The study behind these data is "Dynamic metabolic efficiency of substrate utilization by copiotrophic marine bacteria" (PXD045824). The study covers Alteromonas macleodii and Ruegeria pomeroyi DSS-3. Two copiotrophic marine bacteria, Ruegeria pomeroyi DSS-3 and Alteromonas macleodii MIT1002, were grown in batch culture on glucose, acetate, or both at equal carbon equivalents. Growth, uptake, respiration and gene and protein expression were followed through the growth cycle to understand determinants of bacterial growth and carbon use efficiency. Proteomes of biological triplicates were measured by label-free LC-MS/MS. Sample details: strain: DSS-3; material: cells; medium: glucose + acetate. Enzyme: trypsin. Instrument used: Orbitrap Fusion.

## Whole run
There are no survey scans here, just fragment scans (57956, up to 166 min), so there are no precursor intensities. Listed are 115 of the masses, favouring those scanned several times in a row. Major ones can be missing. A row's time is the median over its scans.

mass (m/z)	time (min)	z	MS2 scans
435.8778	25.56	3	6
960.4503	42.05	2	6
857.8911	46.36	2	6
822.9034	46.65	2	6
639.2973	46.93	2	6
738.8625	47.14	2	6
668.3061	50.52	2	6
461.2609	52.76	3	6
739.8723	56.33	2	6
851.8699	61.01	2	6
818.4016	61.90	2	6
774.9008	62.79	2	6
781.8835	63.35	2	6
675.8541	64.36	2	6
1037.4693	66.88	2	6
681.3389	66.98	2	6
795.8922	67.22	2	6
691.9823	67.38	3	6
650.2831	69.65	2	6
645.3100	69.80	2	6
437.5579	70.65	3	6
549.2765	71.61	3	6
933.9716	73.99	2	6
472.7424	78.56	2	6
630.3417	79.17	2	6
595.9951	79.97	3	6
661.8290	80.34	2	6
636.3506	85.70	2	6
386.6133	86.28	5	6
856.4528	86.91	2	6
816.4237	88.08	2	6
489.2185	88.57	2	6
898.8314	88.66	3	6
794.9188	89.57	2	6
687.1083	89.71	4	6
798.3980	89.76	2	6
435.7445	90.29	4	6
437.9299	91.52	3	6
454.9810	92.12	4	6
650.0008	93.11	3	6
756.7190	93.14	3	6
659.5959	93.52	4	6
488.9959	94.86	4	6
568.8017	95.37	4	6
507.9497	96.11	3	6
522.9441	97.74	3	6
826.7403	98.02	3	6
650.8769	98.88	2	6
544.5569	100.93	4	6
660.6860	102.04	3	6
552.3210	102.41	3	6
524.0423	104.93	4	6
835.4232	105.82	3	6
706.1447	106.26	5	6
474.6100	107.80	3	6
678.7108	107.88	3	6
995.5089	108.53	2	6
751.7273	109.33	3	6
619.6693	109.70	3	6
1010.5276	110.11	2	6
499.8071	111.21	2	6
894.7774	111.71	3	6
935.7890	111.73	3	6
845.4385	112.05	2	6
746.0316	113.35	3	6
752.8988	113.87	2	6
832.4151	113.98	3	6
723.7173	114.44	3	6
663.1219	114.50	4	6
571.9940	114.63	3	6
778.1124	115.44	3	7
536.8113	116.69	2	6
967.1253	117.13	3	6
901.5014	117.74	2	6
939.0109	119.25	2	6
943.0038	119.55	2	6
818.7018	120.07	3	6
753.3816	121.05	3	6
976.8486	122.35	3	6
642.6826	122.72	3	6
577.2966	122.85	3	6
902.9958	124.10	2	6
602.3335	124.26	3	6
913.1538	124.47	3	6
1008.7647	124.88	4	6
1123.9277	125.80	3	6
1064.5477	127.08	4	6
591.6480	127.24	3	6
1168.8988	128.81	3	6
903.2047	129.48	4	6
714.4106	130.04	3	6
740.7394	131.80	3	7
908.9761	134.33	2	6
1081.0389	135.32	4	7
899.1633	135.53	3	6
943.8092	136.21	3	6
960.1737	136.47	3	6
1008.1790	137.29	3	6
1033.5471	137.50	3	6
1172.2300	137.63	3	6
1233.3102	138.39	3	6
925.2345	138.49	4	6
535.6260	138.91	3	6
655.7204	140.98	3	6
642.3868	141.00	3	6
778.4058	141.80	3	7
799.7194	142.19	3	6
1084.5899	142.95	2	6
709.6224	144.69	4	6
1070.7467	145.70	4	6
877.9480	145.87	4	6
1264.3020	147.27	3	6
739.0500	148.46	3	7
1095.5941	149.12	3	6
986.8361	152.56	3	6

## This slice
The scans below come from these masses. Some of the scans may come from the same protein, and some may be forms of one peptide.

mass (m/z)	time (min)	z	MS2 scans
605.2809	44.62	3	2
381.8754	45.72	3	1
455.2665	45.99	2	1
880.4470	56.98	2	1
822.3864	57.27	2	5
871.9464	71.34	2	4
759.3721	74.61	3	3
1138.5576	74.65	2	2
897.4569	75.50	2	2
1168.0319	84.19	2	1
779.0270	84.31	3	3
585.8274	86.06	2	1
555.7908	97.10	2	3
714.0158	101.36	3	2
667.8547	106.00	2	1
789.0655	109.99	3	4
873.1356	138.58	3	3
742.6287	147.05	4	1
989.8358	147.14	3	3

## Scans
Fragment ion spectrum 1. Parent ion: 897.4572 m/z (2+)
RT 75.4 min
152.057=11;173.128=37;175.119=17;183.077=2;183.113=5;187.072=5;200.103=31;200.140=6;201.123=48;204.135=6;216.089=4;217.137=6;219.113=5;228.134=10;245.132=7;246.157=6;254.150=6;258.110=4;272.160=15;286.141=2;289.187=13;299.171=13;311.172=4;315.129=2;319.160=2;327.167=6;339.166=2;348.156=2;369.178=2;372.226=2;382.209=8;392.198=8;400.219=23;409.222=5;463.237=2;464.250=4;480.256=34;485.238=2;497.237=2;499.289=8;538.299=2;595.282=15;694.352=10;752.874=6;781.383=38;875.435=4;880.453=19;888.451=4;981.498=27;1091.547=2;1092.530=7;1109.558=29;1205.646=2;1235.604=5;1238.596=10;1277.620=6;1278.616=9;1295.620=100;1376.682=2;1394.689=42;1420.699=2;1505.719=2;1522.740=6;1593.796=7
Sequence: TVAQVGEQTVSVDAYAR - firm, 99%
What each peak is: 175.119: y1; 246.157: y2; 409.222: y3; 480.256: y4; 595.282: y5; 694.352: y6; 781.383: y7; 880.453: y8; 981.498: y9; 1109.558: y10; 1238.596: y11; 1295.620: y12; 1394.689: y13; 1522.740: y14; 1593.796: y15; 201.123: b2; 272.160: b3; 400.219: b4; 499.289: b5; 1091.547: y10-H2O; 1092.530: y10-NH3; 1277.620: y12-H2O; 1376.682: y13-H2O; 1505.719: y14-NH3; 752.874: y14-H2O^2+; 183.113: b2-H2O; 254.150: b3-H2O; 382.209: b4-H2O; 538.299: b6-H2O; 173.128: a2; 372.226: a4; 888.451: p-H2O^2+; 187.072: int. GE; 200.103: int. AQ; 200.140: int. QV-CO; 228.134: int. QV; 258.110: int. EQ; 286.141: int. VGE; 299.171: int. VAQ; 315.129: int. GEQ; 1278.616: y12-H2O isotope

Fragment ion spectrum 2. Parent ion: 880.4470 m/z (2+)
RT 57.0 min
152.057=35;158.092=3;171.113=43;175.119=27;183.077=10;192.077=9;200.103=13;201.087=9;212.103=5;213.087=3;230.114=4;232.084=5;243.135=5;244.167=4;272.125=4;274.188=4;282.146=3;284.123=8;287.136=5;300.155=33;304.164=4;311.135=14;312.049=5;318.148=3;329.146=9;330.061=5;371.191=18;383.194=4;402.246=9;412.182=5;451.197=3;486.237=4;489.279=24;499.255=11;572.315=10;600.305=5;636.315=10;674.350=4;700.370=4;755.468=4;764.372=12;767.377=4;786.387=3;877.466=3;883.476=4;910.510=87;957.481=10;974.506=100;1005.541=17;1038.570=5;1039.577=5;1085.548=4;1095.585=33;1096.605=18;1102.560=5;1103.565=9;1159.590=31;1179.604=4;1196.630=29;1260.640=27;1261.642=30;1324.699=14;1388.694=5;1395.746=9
Sequence: GIEAQTGQPLQM(ox)SQVR selected as M+1 - firm, 99%
What each peak is: 175.119: y1; 274.188: y2; 402.246: y3; 489.279: y4; 636.315: y5; 764.372: y6; 877.466: y7; 974.506: y8; 1102.560: y9; 1159.590: y10; 1260.640: y11; 1388.694: y12; 171.113: b2; 300.155: b3; 371.191: b4; 499.255: b5; 600.305: b6; 158.092: y1-NH3; 572.315: y5-CH4SO; 700.370: y6-CH4SO; 910.510: y8-CH4SO; 957.481: y8-NH3; 1038.570: y9-CH4SO; 1085.548: y9-NH3; 1095.585: y10-CH4SO; 1196.630: y11-CH4SO; 1324.699: y12-CH4SO; 786.387: y14-NH3^2+; 282.146: b3-H2O; 767.377: b8-H2O; 183.077: int. EA-H2O; 200.103: int. AQ; 201.087: int. EA; 212.103: int. QT-H2O; 230.114: int. QT; 243.135: int. IE; 287.136: int. QTG; 311.135: int. EAQ-H2O; 329.146: int. EAQ; 486.237: int. PLQM(ox); 1039.577: y9-CH4SO isotope; 1103.565: y9 isotope; 1261.642: y11 isotope

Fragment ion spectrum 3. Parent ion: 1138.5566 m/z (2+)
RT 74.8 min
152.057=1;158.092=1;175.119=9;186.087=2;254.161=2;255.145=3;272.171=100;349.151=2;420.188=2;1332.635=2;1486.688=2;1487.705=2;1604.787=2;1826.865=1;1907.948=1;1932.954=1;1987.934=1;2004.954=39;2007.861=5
Sequence: GQYAVPVGGVGQGYRDEVGDPR - good, 90%
What each peak is: 175.119: y1; 272.171: y2; 186.087: b2; 349.151: b3; 420.188: b4; 1604.787: b16; 2004.954: b20; 254.161: y2-H2O; 255.145: y2-NH3; 1486.688: y14-H2O; 1487.705: y14-NH3; 1987.934: b20-NH3; 158.092: a2

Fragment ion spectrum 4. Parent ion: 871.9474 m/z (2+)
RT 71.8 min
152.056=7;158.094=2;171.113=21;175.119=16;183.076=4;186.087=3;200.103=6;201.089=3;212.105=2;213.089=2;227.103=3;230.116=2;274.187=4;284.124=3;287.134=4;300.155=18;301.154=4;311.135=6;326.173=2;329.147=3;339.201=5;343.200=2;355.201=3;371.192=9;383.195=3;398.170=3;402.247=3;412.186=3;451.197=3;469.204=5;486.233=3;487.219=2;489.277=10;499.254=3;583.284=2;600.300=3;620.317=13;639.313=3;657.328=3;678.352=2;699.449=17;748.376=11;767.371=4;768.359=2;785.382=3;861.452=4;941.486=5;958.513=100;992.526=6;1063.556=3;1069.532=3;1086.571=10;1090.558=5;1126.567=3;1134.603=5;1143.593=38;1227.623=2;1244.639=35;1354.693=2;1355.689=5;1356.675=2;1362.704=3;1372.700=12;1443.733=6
Sequence: GIEAQTGQPLQMSQVR - firm, 99%
What each peak is: 175.119: y1; 274.187: y2; 402.247: y3; 489.277: y4; 620.317: y5; 748.376: y6; 861.452: y7; 958.513: y8; 1086.571: y9; 1143.593: y10; 1244.639: y11; 1372.700: y12; 1443.733: y13; 171.113: b2; 300.155: b3; 371.192: b4; 499.254: b5; 600.300: b6; 785.382: b8; 158.094: y1-NH3; 941.486: y8-NH3; 1126.567: y10-NH3; 1227.623: y11-NH3; 1354.693: y12-H2O; 639.313: b7-H2O; 767.371: b8-H2O; 343.200: a4; 183.076: int. EA-H2O; 186.087: int. GQ; 200.103: int. AQ; 201.089: int. EA; 287.134: int. QTG; 311.135: int. EAQ-H2O; 329.147: int. EAQ; 339.201: int. QPL

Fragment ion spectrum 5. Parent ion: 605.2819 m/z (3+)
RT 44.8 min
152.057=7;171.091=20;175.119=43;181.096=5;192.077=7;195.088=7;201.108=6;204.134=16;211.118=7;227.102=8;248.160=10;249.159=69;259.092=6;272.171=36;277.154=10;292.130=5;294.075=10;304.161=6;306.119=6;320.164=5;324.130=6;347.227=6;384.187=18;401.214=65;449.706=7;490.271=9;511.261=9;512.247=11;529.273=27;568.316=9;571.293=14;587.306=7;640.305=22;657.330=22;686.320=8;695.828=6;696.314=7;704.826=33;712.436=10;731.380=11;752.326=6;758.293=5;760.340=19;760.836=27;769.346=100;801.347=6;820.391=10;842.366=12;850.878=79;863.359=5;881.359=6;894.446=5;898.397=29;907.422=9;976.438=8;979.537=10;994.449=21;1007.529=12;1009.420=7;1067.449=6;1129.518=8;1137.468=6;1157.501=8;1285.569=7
Sequence: LYEERESSYQQPER - firm, 98%
What each peak is: 175.119: y1; 304.161: y2; 401.214: y3; 201.108: y3^2+; 529.273: y4; 657.330: y5; 640.305: y10^2+; 704.826: y11^2+; 769.346: y12^2+; 850.878: y13^2+; 277.154: b2; 907.422: b7; 994.449: b8; 1157.501: b9; 1285.569: b10; 384.187: y3-NH3; 511.261: y4-H2O; 512.247: y4-NH3; 320.164: y5-H2O^2+; 696.314: y11-NH3^2+; 760.340: y12-H2O^2+; 760.836: y12-NH3^2+; 842.366: y13-NH3^2+; 976.438: b8-H2O; 249.159: a2; 1129.518: a9; 227.102: int. PE; 259.092: int. EE; 292.130: int. YQ

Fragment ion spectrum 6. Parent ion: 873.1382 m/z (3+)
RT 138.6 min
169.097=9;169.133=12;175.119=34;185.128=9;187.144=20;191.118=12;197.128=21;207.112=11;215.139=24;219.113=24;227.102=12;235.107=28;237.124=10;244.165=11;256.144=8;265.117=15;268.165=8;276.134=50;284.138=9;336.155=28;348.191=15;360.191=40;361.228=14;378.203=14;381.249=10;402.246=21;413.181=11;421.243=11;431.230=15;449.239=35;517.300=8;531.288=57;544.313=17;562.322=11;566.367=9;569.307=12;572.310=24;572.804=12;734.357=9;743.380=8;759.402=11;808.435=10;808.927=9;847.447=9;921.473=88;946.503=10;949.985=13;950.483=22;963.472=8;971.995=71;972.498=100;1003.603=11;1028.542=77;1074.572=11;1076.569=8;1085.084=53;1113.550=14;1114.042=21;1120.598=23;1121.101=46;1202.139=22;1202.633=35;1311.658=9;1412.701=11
Sequence: LTYALLTPEMLLDRVELDEGAVR - firm, 99%
What each peak is: 175.119: y1; 402.246: y4; 531.288: y5; 759.402: y7; 572.310: y10^2+; 808.435: y14^2+; 921.473: y16^2+; 971.995: y17^2+; 1028.542: y18^2+; 1085.084: y19^2+; 1120.598: y20^2+; 1202.139: y21^2+; 215.139: b2; 378.203: b3; 449.239: b4; 562.322: b5; 1076.569: y19-NH3^2+; 197.128: b2-H2O; 360.191: b3-H2O; 431.230: b4-H2O; 544.313: b5-H2O; 187.144: a2; 421.243: a4; 185.128: int. AL; 207.112: int. YA-CO; 227.102: int. PE; 235.107: int. YA; 237.124: int. TY-CO; 265.117: int. TY; 336.155: int. TYA; 348.191: int. YAL; 972.498: y17^2+ isotope; 1121.101: y20^2+ isotope; 1202.633: y21^2+ isotope

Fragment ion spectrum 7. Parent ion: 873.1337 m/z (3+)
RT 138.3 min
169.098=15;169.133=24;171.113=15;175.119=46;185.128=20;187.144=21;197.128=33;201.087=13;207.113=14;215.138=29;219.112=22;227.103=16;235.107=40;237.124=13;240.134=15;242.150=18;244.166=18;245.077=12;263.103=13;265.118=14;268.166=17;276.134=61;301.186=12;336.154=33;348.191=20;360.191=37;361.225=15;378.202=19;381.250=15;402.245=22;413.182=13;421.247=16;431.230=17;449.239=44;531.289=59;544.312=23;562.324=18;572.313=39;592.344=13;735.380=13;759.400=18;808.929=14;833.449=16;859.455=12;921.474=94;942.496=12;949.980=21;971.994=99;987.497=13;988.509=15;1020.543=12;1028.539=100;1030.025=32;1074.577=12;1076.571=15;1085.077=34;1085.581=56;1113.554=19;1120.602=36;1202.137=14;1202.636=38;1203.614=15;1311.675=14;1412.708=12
The same precursor as scan 6 and at about the same time. Recurring here: scan 6's y7, y10^2+, y16^2+, y17^2+, y18^2+, y19^2+, y20^2+ and y21^2+.
Sequence: LTYALLTPEMLLDRVELDEGAVR - firm, 99%
What each peak is: 175.119: y1; 402.245: y4; 531.289: y5; 759.400: y7; 987.497: y9; 572.313: y10^2+; 921.474: y16^2+; 971.994: y17^2+; 1028.539: y18^2+; 1085.077: y19^2+; 1120.602: y20^2+; 1202.137: y21^2+; 215.138: b2; 378.202: b3; 449.239: b4; 562.324: b5; 1076.571: y19-NH3^2+; 197.128: b2-H2O; 360.191: b3-H2O; 431.230: b4-H2O; 544.312: b5-H2O; 187.144: a2; 421.247: a4; 171.113: int. AV; 185.128: int. AL; 207.113: int. YA-CO; 227.103: int. PE; 235.107: int. YA; 237.124: int. TY-CO; 245.077: int. DE; 265.118: int. TY; 336.154: int. TYA; 348.191: int. YAL; 1085.581: y19^2+ isotope; 1202.636: y21^2+ isotope

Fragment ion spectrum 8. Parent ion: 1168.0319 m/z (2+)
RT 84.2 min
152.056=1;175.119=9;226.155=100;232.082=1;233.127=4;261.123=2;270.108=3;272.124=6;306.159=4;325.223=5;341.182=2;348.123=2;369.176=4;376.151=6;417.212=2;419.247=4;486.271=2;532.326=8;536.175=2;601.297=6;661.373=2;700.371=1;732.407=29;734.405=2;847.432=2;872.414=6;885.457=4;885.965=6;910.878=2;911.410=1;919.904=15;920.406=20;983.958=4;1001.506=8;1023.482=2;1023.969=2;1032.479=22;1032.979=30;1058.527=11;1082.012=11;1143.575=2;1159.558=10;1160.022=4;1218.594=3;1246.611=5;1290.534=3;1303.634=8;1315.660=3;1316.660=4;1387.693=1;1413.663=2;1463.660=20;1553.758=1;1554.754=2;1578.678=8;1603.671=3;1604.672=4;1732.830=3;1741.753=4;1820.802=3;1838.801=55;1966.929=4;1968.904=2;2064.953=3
Sequence: GDVPKPYDC(cam)GSTGPGDAELLMR - good, 90%
What each peak is: 175.119: y1; 306.159: y2; 419.247: y3; 532.326: y4; 661.373: y5; 732.407: y6; 847.432: y7; 1001.506: y9; 1058.527: y10; 1246.611: y12; 1303.634: y13; 1463.660: y14; 1578.678: y15; 1741.753: y16; 1838.801: y17; 919.904: y17^2+; 983.958: y18^2+; 1032.479: y19^2+; 1082.012: y20^2+; 272.124: b3; 369.176: b4; 872.414: b8; 1603.671: b16; 1820.802: y17-H2O; 1023.482: y19-H2O^2+; 1023.969: y19-NH3^2+; 341.182: a4; 226.155: int. PK; 233.127: int. PY-CO; 261.123: int. PY; 270.108: int. PGD; 325.223: int. VPK; 376.151: int. PYD; 486.271: int. PKPY; 601.297: int. PKPYD; 920.406: y17^2+ isotope; 1032.979: y19^2+ isotope; 1604.672: b16 isotope

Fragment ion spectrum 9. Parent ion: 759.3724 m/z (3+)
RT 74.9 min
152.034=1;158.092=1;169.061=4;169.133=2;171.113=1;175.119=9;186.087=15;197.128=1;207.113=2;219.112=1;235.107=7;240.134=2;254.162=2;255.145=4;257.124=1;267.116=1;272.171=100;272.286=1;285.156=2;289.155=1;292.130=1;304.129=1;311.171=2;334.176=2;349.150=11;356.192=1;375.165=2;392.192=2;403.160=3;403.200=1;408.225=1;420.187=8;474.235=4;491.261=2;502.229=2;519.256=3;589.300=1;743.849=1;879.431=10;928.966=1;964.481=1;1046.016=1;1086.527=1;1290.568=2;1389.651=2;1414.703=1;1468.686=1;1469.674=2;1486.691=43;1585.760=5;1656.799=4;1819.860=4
The same neutral mass as scan 3, at another charge and at about the same time. Shared peaks include that scan's b2, b3, b4, y1 and y2.
Sequence: GQYAVPVGGVGQGYRDEVGDPR - good, 90%
What each peak is: 175.119: y1; 272.171: y2; 879.431: y17^2+; 928.966: y18^2+; 964.481: y19^2+; 1046.016: y20^2+; 186.087: b2; 349.150: b3; 420.187: b4; 519.256: b5; 254.162: y2-H2O; 255.145: y2-NH3; 1486.691: y14-H2O; 743.849: y14-H2O^2+; 169.061: b2-NH3; 403.160: b4-NH3; 502.229: b5-NH3; 158.092: a2; 392.192: a4; 491.261: a5; 169.133: int. VP-CO; 171.113: int. AV; 197.128: int. VP; 207.113: int. YA-CO; 235.107: int. YA; 285.156: int. VGQ; 292.130: int. QY; 311.171: int. PVGG; 334.176: int. YAV

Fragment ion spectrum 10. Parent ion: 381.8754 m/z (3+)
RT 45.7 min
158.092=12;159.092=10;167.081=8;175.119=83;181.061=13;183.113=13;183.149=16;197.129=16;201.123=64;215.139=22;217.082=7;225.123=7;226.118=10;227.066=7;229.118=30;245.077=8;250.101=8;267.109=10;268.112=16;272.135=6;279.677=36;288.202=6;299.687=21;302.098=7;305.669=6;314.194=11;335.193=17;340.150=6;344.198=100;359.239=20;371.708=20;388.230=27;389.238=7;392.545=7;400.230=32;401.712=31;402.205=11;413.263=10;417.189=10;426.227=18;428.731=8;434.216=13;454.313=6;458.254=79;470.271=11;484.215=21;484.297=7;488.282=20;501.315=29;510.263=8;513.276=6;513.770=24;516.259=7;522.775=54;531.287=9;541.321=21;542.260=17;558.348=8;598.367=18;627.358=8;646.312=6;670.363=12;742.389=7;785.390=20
Sequence: VELDEGAVRR - firm, 99%
What each peak is: 175.119: y1; 558.348: y5; 279.677: y5^2+; 344.198: y6^2+; 401.712: y7^2+; 458.254: y8^2+; 522.775: y9^2+; 229.118: b2; 158.092: y1-NH3; 314.194: y2-NH3; 413.263: y3-NH3; 484.297: y4-NH3; 541.321: y5-NH3; 670.363: y6-NH3; 335.193: y6-H2O^2+; 785.390: y7-NH3; 513.770: y9-H2O^2+; 201.123: a2; 217.082: int. DE-CO; 227.066: int. DE-H2O; 245.077: int. DE; 302.098: int. DEG

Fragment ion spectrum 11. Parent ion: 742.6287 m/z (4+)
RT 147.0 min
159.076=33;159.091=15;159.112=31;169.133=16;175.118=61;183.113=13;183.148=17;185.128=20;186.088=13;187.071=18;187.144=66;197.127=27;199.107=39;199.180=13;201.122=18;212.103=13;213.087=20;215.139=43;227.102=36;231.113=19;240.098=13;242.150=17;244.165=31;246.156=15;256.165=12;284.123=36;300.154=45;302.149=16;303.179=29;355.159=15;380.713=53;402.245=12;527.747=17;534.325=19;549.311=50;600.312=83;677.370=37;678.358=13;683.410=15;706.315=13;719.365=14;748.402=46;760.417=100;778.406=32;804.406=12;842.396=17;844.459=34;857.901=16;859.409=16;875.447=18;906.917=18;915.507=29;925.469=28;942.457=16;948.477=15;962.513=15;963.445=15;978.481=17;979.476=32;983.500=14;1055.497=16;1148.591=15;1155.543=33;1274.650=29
Sequence: TLVQGAIMEGLVMPDTYADTLAQFVGAR - good, 90%
What each peak is: 175.118: y1; 246.156: y2; 303.179: y3; 402.245: y4; 549.311: y5; 677.370: y6; 748.402: y7; 1148.591: y11; 215.139: b2; 683.410: b7; 844.459: y8-NH3; 197.127: b2-H2O; 925.469: b9-H2O; 983.500: b10-NH3; 187.144: a2; 242.150: int. GAI; 300.154: int. EGL
Probable second peptide in the scan: TGGPISGHFEATPEGAGVSFATHIVDAEVDPETGKTK, charge 5, m/z 742.77; its peaks: 159.076: b2; 534.325: y5; 760.417: y7; 875.447: y8; 1155.543: b12

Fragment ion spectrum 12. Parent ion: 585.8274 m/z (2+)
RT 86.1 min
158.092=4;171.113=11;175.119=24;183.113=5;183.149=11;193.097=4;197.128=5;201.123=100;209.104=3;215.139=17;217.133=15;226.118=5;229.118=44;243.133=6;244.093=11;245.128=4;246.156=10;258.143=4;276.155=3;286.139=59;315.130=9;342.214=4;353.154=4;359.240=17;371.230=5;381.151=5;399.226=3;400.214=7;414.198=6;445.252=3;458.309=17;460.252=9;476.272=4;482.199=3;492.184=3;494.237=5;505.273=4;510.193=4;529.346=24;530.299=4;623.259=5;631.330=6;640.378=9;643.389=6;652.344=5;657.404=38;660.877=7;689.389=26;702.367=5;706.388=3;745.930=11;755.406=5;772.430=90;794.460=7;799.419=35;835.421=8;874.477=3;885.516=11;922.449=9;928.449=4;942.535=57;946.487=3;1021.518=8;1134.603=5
Sequence: DLGIDQAVLAR - firm, 99%
What each peak is: 175.119: y1; 246.156: y2; 359.240: y3; 458.309: y4; 529.346: y5; 657.404: y6; 772.430: y7; 885.516: y8; 942.535: y9; 229.118: b2; 286.139: b3; 399.226: b4; 158.092: y1-NH3; 342.214: y3-NH3; 640.378: y6-NH3; 755.406: y7-NH3; 201.123: a2; 258.143: a3; 371.230: a4; 171.113: int. LG; 244.093: int. DQ; 315.130: int. DQA; 414.198: int. GIDQ
Probable second peptide in the scan: IEGDAHLVSPDFSLEK, charge 3, m/z 586.30; its peaks: 243.133: b2; 276.155: y2; 476.272: y4; 835.421: y7; 922.449: y8; 1021.518: y9; 1134.603: y10

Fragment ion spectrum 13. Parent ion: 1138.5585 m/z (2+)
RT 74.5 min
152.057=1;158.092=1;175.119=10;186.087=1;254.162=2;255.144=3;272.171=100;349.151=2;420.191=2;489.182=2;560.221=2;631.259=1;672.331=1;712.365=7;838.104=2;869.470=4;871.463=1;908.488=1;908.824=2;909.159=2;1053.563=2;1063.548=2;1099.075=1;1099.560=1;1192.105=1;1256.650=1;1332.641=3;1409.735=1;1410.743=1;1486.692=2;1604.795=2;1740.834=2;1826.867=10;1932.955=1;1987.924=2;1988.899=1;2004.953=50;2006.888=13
The same precursor as scan 3 and at about the same time. Recurring here: scan 3's b2, b3, b4, b16, b20, y1 and y2.
Sequence: GQYAVPVGGVGQGYRDEVGDPR - good, 90%
What each peak is: 175.119: y1; 272.171: y2; 672.331: y6; 186.087: b2; 349.151: b3; 420.191: b4; 1604.795: b16; 2004.953: b20; 254.162: y2-H2O; 255.144: y2-NH3; 1486.692: y14-H2O; 1740.834: y17-NH3; 1987.924: b20-NH3; 158.092: a2

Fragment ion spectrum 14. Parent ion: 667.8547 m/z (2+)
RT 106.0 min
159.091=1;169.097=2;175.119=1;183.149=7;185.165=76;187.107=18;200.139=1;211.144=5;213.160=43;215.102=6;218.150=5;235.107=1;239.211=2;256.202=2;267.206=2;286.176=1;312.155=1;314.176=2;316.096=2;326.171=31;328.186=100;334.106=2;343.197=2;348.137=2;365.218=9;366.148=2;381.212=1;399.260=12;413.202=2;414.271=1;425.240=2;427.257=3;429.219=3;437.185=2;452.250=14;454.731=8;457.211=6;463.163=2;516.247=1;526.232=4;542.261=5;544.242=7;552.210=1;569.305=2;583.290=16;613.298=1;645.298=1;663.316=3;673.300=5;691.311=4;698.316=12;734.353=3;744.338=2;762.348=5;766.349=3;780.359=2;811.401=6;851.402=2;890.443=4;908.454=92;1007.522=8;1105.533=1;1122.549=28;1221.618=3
Sequence: LVDVPLDMSFAK - firm, 99%
What each peak is: 218.150: y2; 365.218: y3; 452.250: y4; 583.290: y5; 698.316: y6; 811.401: y7; 908.454: y8; 454.731: y8^2+; 1007.522: y9; 1122.549: y10; 1221.618: y11; 213.160: b2; 328.186: b3; 427.257: b4; 200.139: y2-H2O; 890.443: y8-H2O; 185.165: a2; 399.260: a4; 183.149: int. PL-CO; 187.107: int. VD-CO; 211.144: int. PL; 215.102: int. VD; 235.107: int. SF; 312.155: int. DVP; 316.096: int. DMS-H2O; 326.171: int. PLD; 334.106: int. DMS; 348.137: int. MSF-H2O; 366.148: int. MSF; 425.240: int. DVPL; 437.185: int. MSFA; 457.211: int. PLDM; 544.242: int. PLDMS; 691.311: int. PLDMSF

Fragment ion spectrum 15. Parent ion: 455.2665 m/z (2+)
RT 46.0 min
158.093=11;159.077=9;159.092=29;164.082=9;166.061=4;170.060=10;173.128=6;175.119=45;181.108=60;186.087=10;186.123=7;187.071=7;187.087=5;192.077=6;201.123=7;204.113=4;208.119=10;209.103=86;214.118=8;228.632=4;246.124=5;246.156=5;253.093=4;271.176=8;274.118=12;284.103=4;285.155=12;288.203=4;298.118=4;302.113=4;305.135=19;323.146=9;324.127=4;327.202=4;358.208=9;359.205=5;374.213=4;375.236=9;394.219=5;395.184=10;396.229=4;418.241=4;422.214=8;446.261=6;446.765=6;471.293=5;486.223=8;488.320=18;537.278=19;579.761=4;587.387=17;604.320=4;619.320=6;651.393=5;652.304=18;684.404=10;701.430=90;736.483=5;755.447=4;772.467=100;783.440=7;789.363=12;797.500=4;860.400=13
Sequence: HANVLSIR - firm, 99%
What each peak is: 175.119: y1; 288.203: y2; 375.236: y3; 488.320: y4; 587.387: y5; 701.430: y6; 772.467: y7; 209.103: b2; 323.146: b3; 422.214: b4; 158.093: y1-NH3; 271.176: y2-NH3; 358.208: y3-NH3; 471.293: y4-NH3; 684.404: y6-NH3; 755.447: y7-NH3; 305.135: b3-H2O; 604.320: b6-H2O; 359.205: b7-H2O^2+; 181.108: a2; 394.219: a4; 446.261: p-H2O^2+; 173.128: int. LS-CO; 186.087: int. AN; 186.123: int. NV-CO; 201.123: int. LS; 214.118: int. NV; 285.155: int. ANV; 327.202: int. NVL; 446.765: p-H2O^2+ isotope

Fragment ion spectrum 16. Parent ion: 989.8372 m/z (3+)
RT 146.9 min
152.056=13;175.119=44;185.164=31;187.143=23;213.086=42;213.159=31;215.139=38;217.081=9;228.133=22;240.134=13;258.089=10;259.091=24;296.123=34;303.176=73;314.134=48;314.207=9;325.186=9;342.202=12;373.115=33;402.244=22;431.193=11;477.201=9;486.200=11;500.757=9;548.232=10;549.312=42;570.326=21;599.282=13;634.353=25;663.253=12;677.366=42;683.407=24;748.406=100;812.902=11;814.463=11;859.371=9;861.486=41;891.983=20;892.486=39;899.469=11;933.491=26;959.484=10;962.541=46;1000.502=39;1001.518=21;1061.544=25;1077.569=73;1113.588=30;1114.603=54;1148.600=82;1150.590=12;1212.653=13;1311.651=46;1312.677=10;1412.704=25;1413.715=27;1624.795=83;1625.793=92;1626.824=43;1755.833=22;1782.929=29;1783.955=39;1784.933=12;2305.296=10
The same neutral mass as scan 11, at another charge and at about the same time. Recurring here: that scan's b7, y1, y3, y4, y5, y6, y7 and y11.
Sequence: TLVQGAIMEGLVMPDTYADTLAQFVGAR - firm, 99%
What each peak is: 175.119: y1; 303.176: y3; 402.244: y4; 549.312: y5; 677.366: y6; 748.406: y7; 861.486: y8; 962.541: y9; 1077.569: y10; 1148.600: y11; 1311.651: y12; 1412.704: y13; 1624.795: y15; 812.902: y15^2+; 1755.833: y16; 215.139: b2; 314.207: b3; 570.326: b6; 683.407: b7; 814.463: b8; 1000.502: b10; 1113.588: b11; 1212.653: b12; 187.143: a2; 185.164: int. LV-CO; 213.086: int. PD; 213.159: int. LV; 217.081: int. DT; 228.133: int. VQ; 296.123: int. PDT-H2O; 314.134: int. PDT; 431.193: int. IMEG; 548.232: int. PDTYA; 1413.715: y13 isotope; 1625.793: y15 isotope

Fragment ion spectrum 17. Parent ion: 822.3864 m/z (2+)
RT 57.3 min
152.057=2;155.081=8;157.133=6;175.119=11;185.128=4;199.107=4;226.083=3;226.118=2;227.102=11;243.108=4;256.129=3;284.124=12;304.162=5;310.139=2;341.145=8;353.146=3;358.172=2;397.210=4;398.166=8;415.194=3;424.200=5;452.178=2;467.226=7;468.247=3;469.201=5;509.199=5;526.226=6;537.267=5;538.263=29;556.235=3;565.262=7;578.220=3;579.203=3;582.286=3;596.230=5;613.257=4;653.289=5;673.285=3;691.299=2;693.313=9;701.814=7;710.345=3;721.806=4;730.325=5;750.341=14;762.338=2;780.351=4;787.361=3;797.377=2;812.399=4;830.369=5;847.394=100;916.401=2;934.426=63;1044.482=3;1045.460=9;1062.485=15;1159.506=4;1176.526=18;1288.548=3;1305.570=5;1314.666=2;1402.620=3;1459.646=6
Sequence: ALGPENQSPPDAYER - firm, 99%
What each peak is: 175.119: y1; 304.162: y2; 467.226: y3; 538.263: y4; 653.289: y5; 750.341: y6; 847.394: y7; 424.200: y7^2+; 934.426: y8; 1062.485: y9; 1176.526: y10; 1305.570: y11; 1402.620: y12; 701.814: y12^2+; 1459.646: y13; 730.325: y13^2+; 185.128: b2; 468.247: b5; 582.286: b6; 710.345: b7; 797.377: b8; 830.369: y7-NH3; 415.194: y7-H2O^2+; 1044.482: y9-H2O; 1045.460: y9-NH3; 1159.506: y10-NH3; 1288.548: y11-NH3; 721.806: y13-NH3^2+; 565.262: b6-NH3; 780.351: b8-NH3; 157.133: a2; 155.081: int. GP; 199.107: int. PE-CO; 227.102: int. PE; 243.108: int. NQ; 284.124: int. GPE; 310.139: int. PPD; 341.145: int. PEN; 397.210: int. LGPE; 398.166: int. GPEN; 469.201: int. PENQ; 556.235: int. PENQS; 673.285: int. PPDAYE

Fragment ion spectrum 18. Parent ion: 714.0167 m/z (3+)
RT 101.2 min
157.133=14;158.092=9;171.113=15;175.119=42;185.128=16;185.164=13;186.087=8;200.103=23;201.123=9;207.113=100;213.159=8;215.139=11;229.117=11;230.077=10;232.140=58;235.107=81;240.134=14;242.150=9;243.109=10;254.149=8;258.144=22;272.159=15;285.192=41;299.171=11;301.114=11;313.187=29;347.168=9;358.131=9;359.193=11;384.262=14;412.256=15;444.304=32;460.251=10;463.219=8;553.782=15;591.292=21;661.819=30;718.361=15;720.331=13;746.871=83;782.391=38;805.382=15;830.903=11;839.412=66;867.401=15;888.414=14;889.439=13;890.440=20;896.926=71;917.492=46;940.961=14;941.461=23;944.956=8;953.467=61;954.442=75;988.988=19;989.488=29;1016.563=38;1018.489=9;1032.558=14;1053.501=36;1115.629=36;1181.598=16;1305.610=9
Sequence: YALDNAGLSEAEFEADLRR - firm, 99%
What each peak is: 175.119: y1; 444.304: y3; 553.782: y9^2+; 661.819: y11^2+; 718.361: y12^2+; 746.871: y13^2+; 782.391: y14^2+; 839.412: y15^2+; 896.926: y16^2+; 953.467: y17^2+; 988.988: y18^2+; 235.107: b2; 463.219: b4; 158.092: y1-NH3; 1018.489: y8-NH3; 1305.610: y11-NH3; 830.903: y15-NH3^2+; 944.956: y17-NH3^2+; 888.414: b9-NH3; 207.113: a2; 157.133: int. AL-CO; 171.113: int. GL; 185.128: int. AL; 186.087: int. NA; 201.123: int. LS; 229.117: int. LD; 230.077: int. DN; 242.150: int. AGL; 243.109: int. NAG; 301.114: int. DNA; 989.488: y18^2+ isotope
Probable second peptide in the scan: SGLTGLADNQKVSFEMLDGR, charge 3, m/z 713.35; its peaks: 232.140: y2; 258.144: b3; 347.168: y3; 359.193: b4; 460.251: y4; 591.292: y5; 720.331: y6; 867.401: y7; 1053.501: y9; 1181.598: y10

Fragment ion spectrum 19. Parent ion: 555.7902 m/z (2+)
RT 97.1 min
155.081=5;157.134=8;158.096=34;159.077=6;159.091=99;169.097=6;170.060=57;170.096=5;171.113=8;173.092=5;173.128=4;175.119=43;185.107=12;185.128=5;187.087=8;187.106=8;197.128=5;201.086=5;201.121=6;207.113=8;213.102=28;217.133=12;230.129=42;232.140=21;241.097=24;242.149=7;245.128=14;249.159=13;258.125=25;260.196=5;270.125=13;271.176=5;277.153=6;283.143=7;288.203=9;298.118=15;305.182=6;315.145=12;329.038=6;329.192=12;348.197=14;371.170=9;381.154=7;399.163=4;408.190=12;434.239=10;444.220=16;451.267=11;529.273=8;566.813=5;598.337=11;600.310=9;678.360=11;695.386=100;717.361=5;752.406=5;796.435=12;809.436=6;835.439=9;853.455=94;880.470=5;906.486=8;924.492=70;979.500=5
Sequence: WAGTPFYLR - firm, 99%
What each peak is: 175.119: y1; 288.203: y2; 451.267: y3; 598.337: y4; 695.386: y5; 348.197: y5^2+; 796.435: y6; 853.455: y7; 924.492: y8; 258.125: b2; 315.145: b3; 271.176: y2-NH3; 434.239: y3-NH3; 678.360: y5-NH3; 835.439: y7-H2O; 906.486: y8-H2O; 230.129: a2; 159.077: int. GT; 217.133: int. PF-CO; 245.128: int. PF; 249.159: int. YL-CO; 277.153: int. YL; 408.190: int. PFY; 159.091: immonium W

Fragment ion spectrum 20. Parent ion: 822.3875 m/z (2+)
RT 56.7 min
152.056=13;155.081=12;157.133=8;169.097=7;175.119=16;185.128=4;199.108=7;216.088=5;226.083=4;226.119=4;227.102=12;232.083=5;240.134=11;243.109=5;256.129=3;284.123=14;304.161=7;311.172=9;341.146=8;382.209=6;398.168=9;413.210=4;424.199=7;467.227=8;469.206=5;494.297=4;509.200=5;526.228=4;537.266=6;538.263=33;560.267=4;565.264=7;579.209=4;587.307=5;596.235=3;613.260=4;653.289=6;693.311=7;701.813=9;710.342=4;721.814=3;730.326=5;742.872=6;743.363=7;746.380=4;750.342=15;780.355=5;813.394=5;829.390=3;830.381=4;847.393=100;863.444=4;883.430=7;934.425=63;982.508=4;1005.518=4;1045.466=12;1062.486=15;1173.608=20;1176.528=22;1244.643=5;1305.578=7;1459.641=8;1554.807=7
The same precursor as scan 17. Recurring here: scan 17's y7^2+, y8, y9, y10, y11, y12^2+, y13 and y13^2+.
Sequence: ALGPENQSPPDAYER - firm, 99%
What each peak is: 175.119: y1; 304.161: y2; 467.227: y3; 538.263: y4; 653.289: y5; 750.342: y6; 847.393: y7; 424.199: y7^2+; 934.425: y8; 1062.486: y9; 1176.528: y10; 1305.578: y11; 701.813: y12^2+; 1459.641: y13; 730.326: y13^2+; 185.128: b2; 710.342: b7; 829.390: y7-H2O; 1045.466: y9-NH3; 721.814: y13-NH3^2+; 565.264: b6-NH3; 780.355: b8-NH3; 157.133: a2; 155.081: int. GP; 199.108: int. PE-CO; 227.102: int. PE; 243.109: int. NQ; 284.123: int. GPE; 341.146: int. PEN; 398.168: int. GPEN; 469.206: int. PENQ

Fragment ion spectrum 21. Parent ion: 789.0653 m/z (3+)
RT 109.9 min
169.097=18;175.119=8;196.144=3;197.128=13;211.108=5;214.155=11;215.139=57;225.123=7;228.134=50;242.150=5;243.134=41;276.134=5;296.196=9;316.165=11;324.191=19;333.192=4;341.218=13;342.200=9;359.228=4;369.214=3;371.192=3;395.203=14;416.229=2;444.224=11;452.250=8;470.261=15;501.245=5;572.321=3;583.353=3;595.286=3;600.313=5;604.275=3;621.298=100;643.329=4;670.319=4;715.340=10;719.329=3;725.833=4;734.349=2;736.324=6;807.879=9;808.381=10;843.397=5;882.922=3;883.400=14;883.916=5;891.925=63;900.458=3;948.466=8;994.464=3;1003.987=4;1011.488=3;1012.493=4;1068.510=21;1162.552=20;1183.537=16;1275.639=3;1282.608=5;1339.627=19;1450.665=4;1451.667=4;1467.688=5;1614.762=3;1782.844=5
Sequence: EIVQIPAFQGVDGKFDPEGYR - firm, 99%
What each peak is: 175.119: y1; 395.203: y3; 621.298: y5; 736.324: y6; 883.400: y7; 1011.488: y8; 1068.510: y9; 1183.537: y10; 1282.608: y11; 1339.627: y12; 670.319: y12^2+; 1467.688: y13; 734.349: y13^2+; 1614.762: y14; 807.879: y14^2+; 843.397: y15^2+; 1782.844: y16; 891.925: y16^2+; 948.466: y17^2+; 1012.493: y18^2+; 243.134: b2; 342.200: b3; 470.261: b4; 604.275: y5-NH3; 994.464: y8-NH3; 1450.665: y13-NH3; 725.833: y13-NH3^2+; 882.922: y16-H2O^2+; 1003.987: y18-NH3^2+; 225.123: b2-H2O; 324.191: b3-H2O; 452.250: b4-H2O; 215.139: a2; 169.097: int. PA; 214.155: int. QI-CO; 228.134: int. VQ; 242.150: int. QI; 276.134: int. FQ; 316.165: int. PAF; 333.192: int. GKF; 341.218: int. IVQ; 444.224: int. PAFQ; 501.245: int. PAFQG; 600.313: int. PAFQGV; 808.381: y14^2+ isotope; 1451.667: y13-NH3 isotope

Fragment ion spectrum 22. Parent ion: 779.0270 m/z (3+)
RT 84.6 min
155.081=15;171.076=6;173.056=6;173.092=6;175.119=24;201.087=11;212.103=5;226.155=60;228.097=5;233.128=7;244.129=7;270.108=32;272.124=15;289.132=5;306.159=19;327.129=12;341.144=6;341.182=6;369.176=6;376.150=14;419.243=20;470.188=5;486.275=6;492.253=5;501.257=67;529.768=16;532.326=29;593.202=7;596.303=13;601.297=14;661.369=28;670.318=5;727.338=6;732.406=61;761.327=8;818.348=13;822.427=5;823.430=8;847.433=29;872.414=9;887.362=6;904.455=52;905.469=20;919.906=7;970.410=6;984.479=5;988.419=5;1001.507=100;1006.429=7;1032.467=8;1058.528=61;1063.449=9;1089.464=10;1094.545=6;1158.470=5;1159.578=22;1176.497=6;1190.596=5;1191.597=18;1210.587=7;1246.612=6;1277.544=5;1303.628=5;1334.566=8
The same neutral mass as scan 8, in a different charge state and at about the same time. The peaks in common include scan 8's y5, y6, y7, y9, y10, y12, y13 and y17^2+.
Sequence: GDVPKPYDC(cam)GSTGPGDAELLMR - firm, 99%
What each peak is: 175.119: y1; 306.159: y2; 419.243: y3; 532.326: y4; 661.369: y5; 732.406: y6; 847.433: y7; 904.455: y8; 1001.507: y9; 501.257: y9^2+; 1058.528: y10; 529.768: y10^2+; 1159.578: y11; 1246.612: y12; 1303.628: y13; 919.906: y17^2+; 173.056: b2; 272.124: b3; 369.176: b4; 872.414: b8; 1089.464: b10; 1176.497: b11; 1277.544: b12; 1334.566: b13; 289.132: y2-NH3; 984.479: y9-NH3; 492.253: y9-H2O^2+; 244.129: a3; 341.182: a4; 155.081: int. GP; 173.092: int. AE-CO; 201.087: int. AE; 212.103: int. GPG; 226.155: int. PK; 270.108: int. PGD; 327.129: int. GPGD; 341.144: int. PGDA; 376.150: int. PYD; 470.188: int. PGDAE; 593.202: int. PYDC(cam)G; 601.297: int. PKPYD; 761.327: int. PKPYDC(cam)

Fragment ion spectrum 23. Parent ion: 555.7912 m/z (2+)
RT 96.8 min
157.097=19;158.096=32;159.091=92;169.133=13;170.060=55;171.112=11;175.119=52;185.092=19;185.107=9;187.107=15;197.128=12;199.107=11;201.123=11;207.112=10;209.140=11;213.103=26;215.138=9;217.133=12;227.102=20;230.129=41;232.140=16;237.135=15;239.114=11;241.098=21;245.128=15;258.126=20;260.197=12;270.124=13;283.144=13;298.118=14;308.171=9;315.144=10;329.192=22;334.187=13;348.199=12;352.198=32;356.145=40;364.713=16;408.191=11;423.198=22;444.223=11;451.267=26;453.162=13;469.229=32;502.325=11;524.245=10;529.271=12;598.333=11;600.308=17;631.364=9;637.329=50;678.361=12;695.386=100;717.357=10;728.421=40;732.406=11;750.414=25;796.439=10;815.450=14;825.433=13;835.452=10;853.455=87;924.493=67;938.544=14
The same precursor as scan 19 and at about the same time. Shared peaks include scan 19's y1, y3, y4, y5, y5^2+, y6, y7 and y8.
Sequence: WAGTPFYLR - firm, 99%
What each peak is: 175.119: y1; 451.267: y3; 598.333: y4; 695.386: y5; 348.199: y5^2+; 796.439: y6; 853.455: y7; 924.493: y8; 258.126: b2; 315.144: b3; 678.361: y5-NH3; 835.452: y7-H2O; 230.129: a2; 408.191: int. PFY; 159.091: immonium W

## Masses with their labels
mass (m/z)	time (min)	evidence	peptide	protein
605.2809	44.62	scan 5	LYEERESSYQQPER	PpiC domain-containing protein (Q5LRI3)
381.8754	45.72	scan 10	VELDEGAVRR	PpiC domain-containing protein (Q5LRI3)
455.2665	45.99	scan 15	HANVLSIR	zwf-1
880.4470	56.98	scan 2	GIEAQTGQPLQM(ox)SQVR selected as M+1	PpiC domain-containing protein (Q5LRI3)
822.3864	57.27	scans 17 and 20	ALGPENQSPPDAYER	zwf-1
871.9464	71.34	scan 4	GIEAQTGQPLQMSQVR	PpiC domain-containing protein (Q5LRI3)
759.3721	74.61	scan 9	GQYAVPVGGVGQGYRDEVGDPR	zwf-1
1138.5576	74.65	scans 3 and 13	GQYAVPVGGVGQGYRDEVGDPR	zwf-1
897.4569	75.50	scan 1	TVAQVGEQTVSVDAYAR	PpiC domain-containing protein (Q5LRI3)
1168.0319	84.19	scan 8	GDVPKPYDC(cam)GSTGPGDAELLMR	zwf-1
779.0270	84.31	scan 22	GDVPKPYDC(cam)GSTGPGDAELLMR	zwf-1
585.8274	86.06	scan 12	DLGIDQAVLAR	PpiC domain-containing protein (Q5LRI3)
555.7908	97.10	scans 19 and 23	WAGTPFYLR	zwf-1
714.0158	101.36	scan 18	YALDNAGLSEAEFEADLRR	PpiC domain-containing protein (Q5LRI3)
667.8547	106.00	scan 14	LVDVPLDMSFAK	zwf-1
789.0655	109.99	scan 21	EIVQIPAFQGVDGKFDPEGYR	PpiC domain-containing protein (Q5LRI3)
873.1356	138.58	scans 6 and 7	LTYALLTPEMLLDRVELDEGAVR	PpiC domain-containing protein (Q5LRI3)
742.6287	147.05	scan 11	TLVQGAIMEGLVMPDTYADTLAQFVGAR	PpiC domain-containing protein (Q5LRI3)
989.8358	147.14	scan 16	TLVQGAIMEGLVMPDTYADTLAQFVGAR	PpiC domain-containing protein (Q5LRI3)

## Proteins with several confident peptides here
- Scans 1, 2, 4, 5, 6, 7, 10, 11, 12, 16, 18 and 21: 9 peptides of PpiC domain-containing protein (SPO2145, Q5LRI3). These scans cover residues 38-54, 62-88, 114-153, 158-185 and 229-266 of its 614 residues.
- Scans 3, 8, 9, 13, 14, 15, 17, 19, 20, 22 and 23: 6 peptides of Glucose-6-phosphate 1-dehydrogenase (zwf-1, Q5LRS7). These scans cover residues 282-303, 321-329, 360-367, 390-416 and 453-474 of its 485 residues.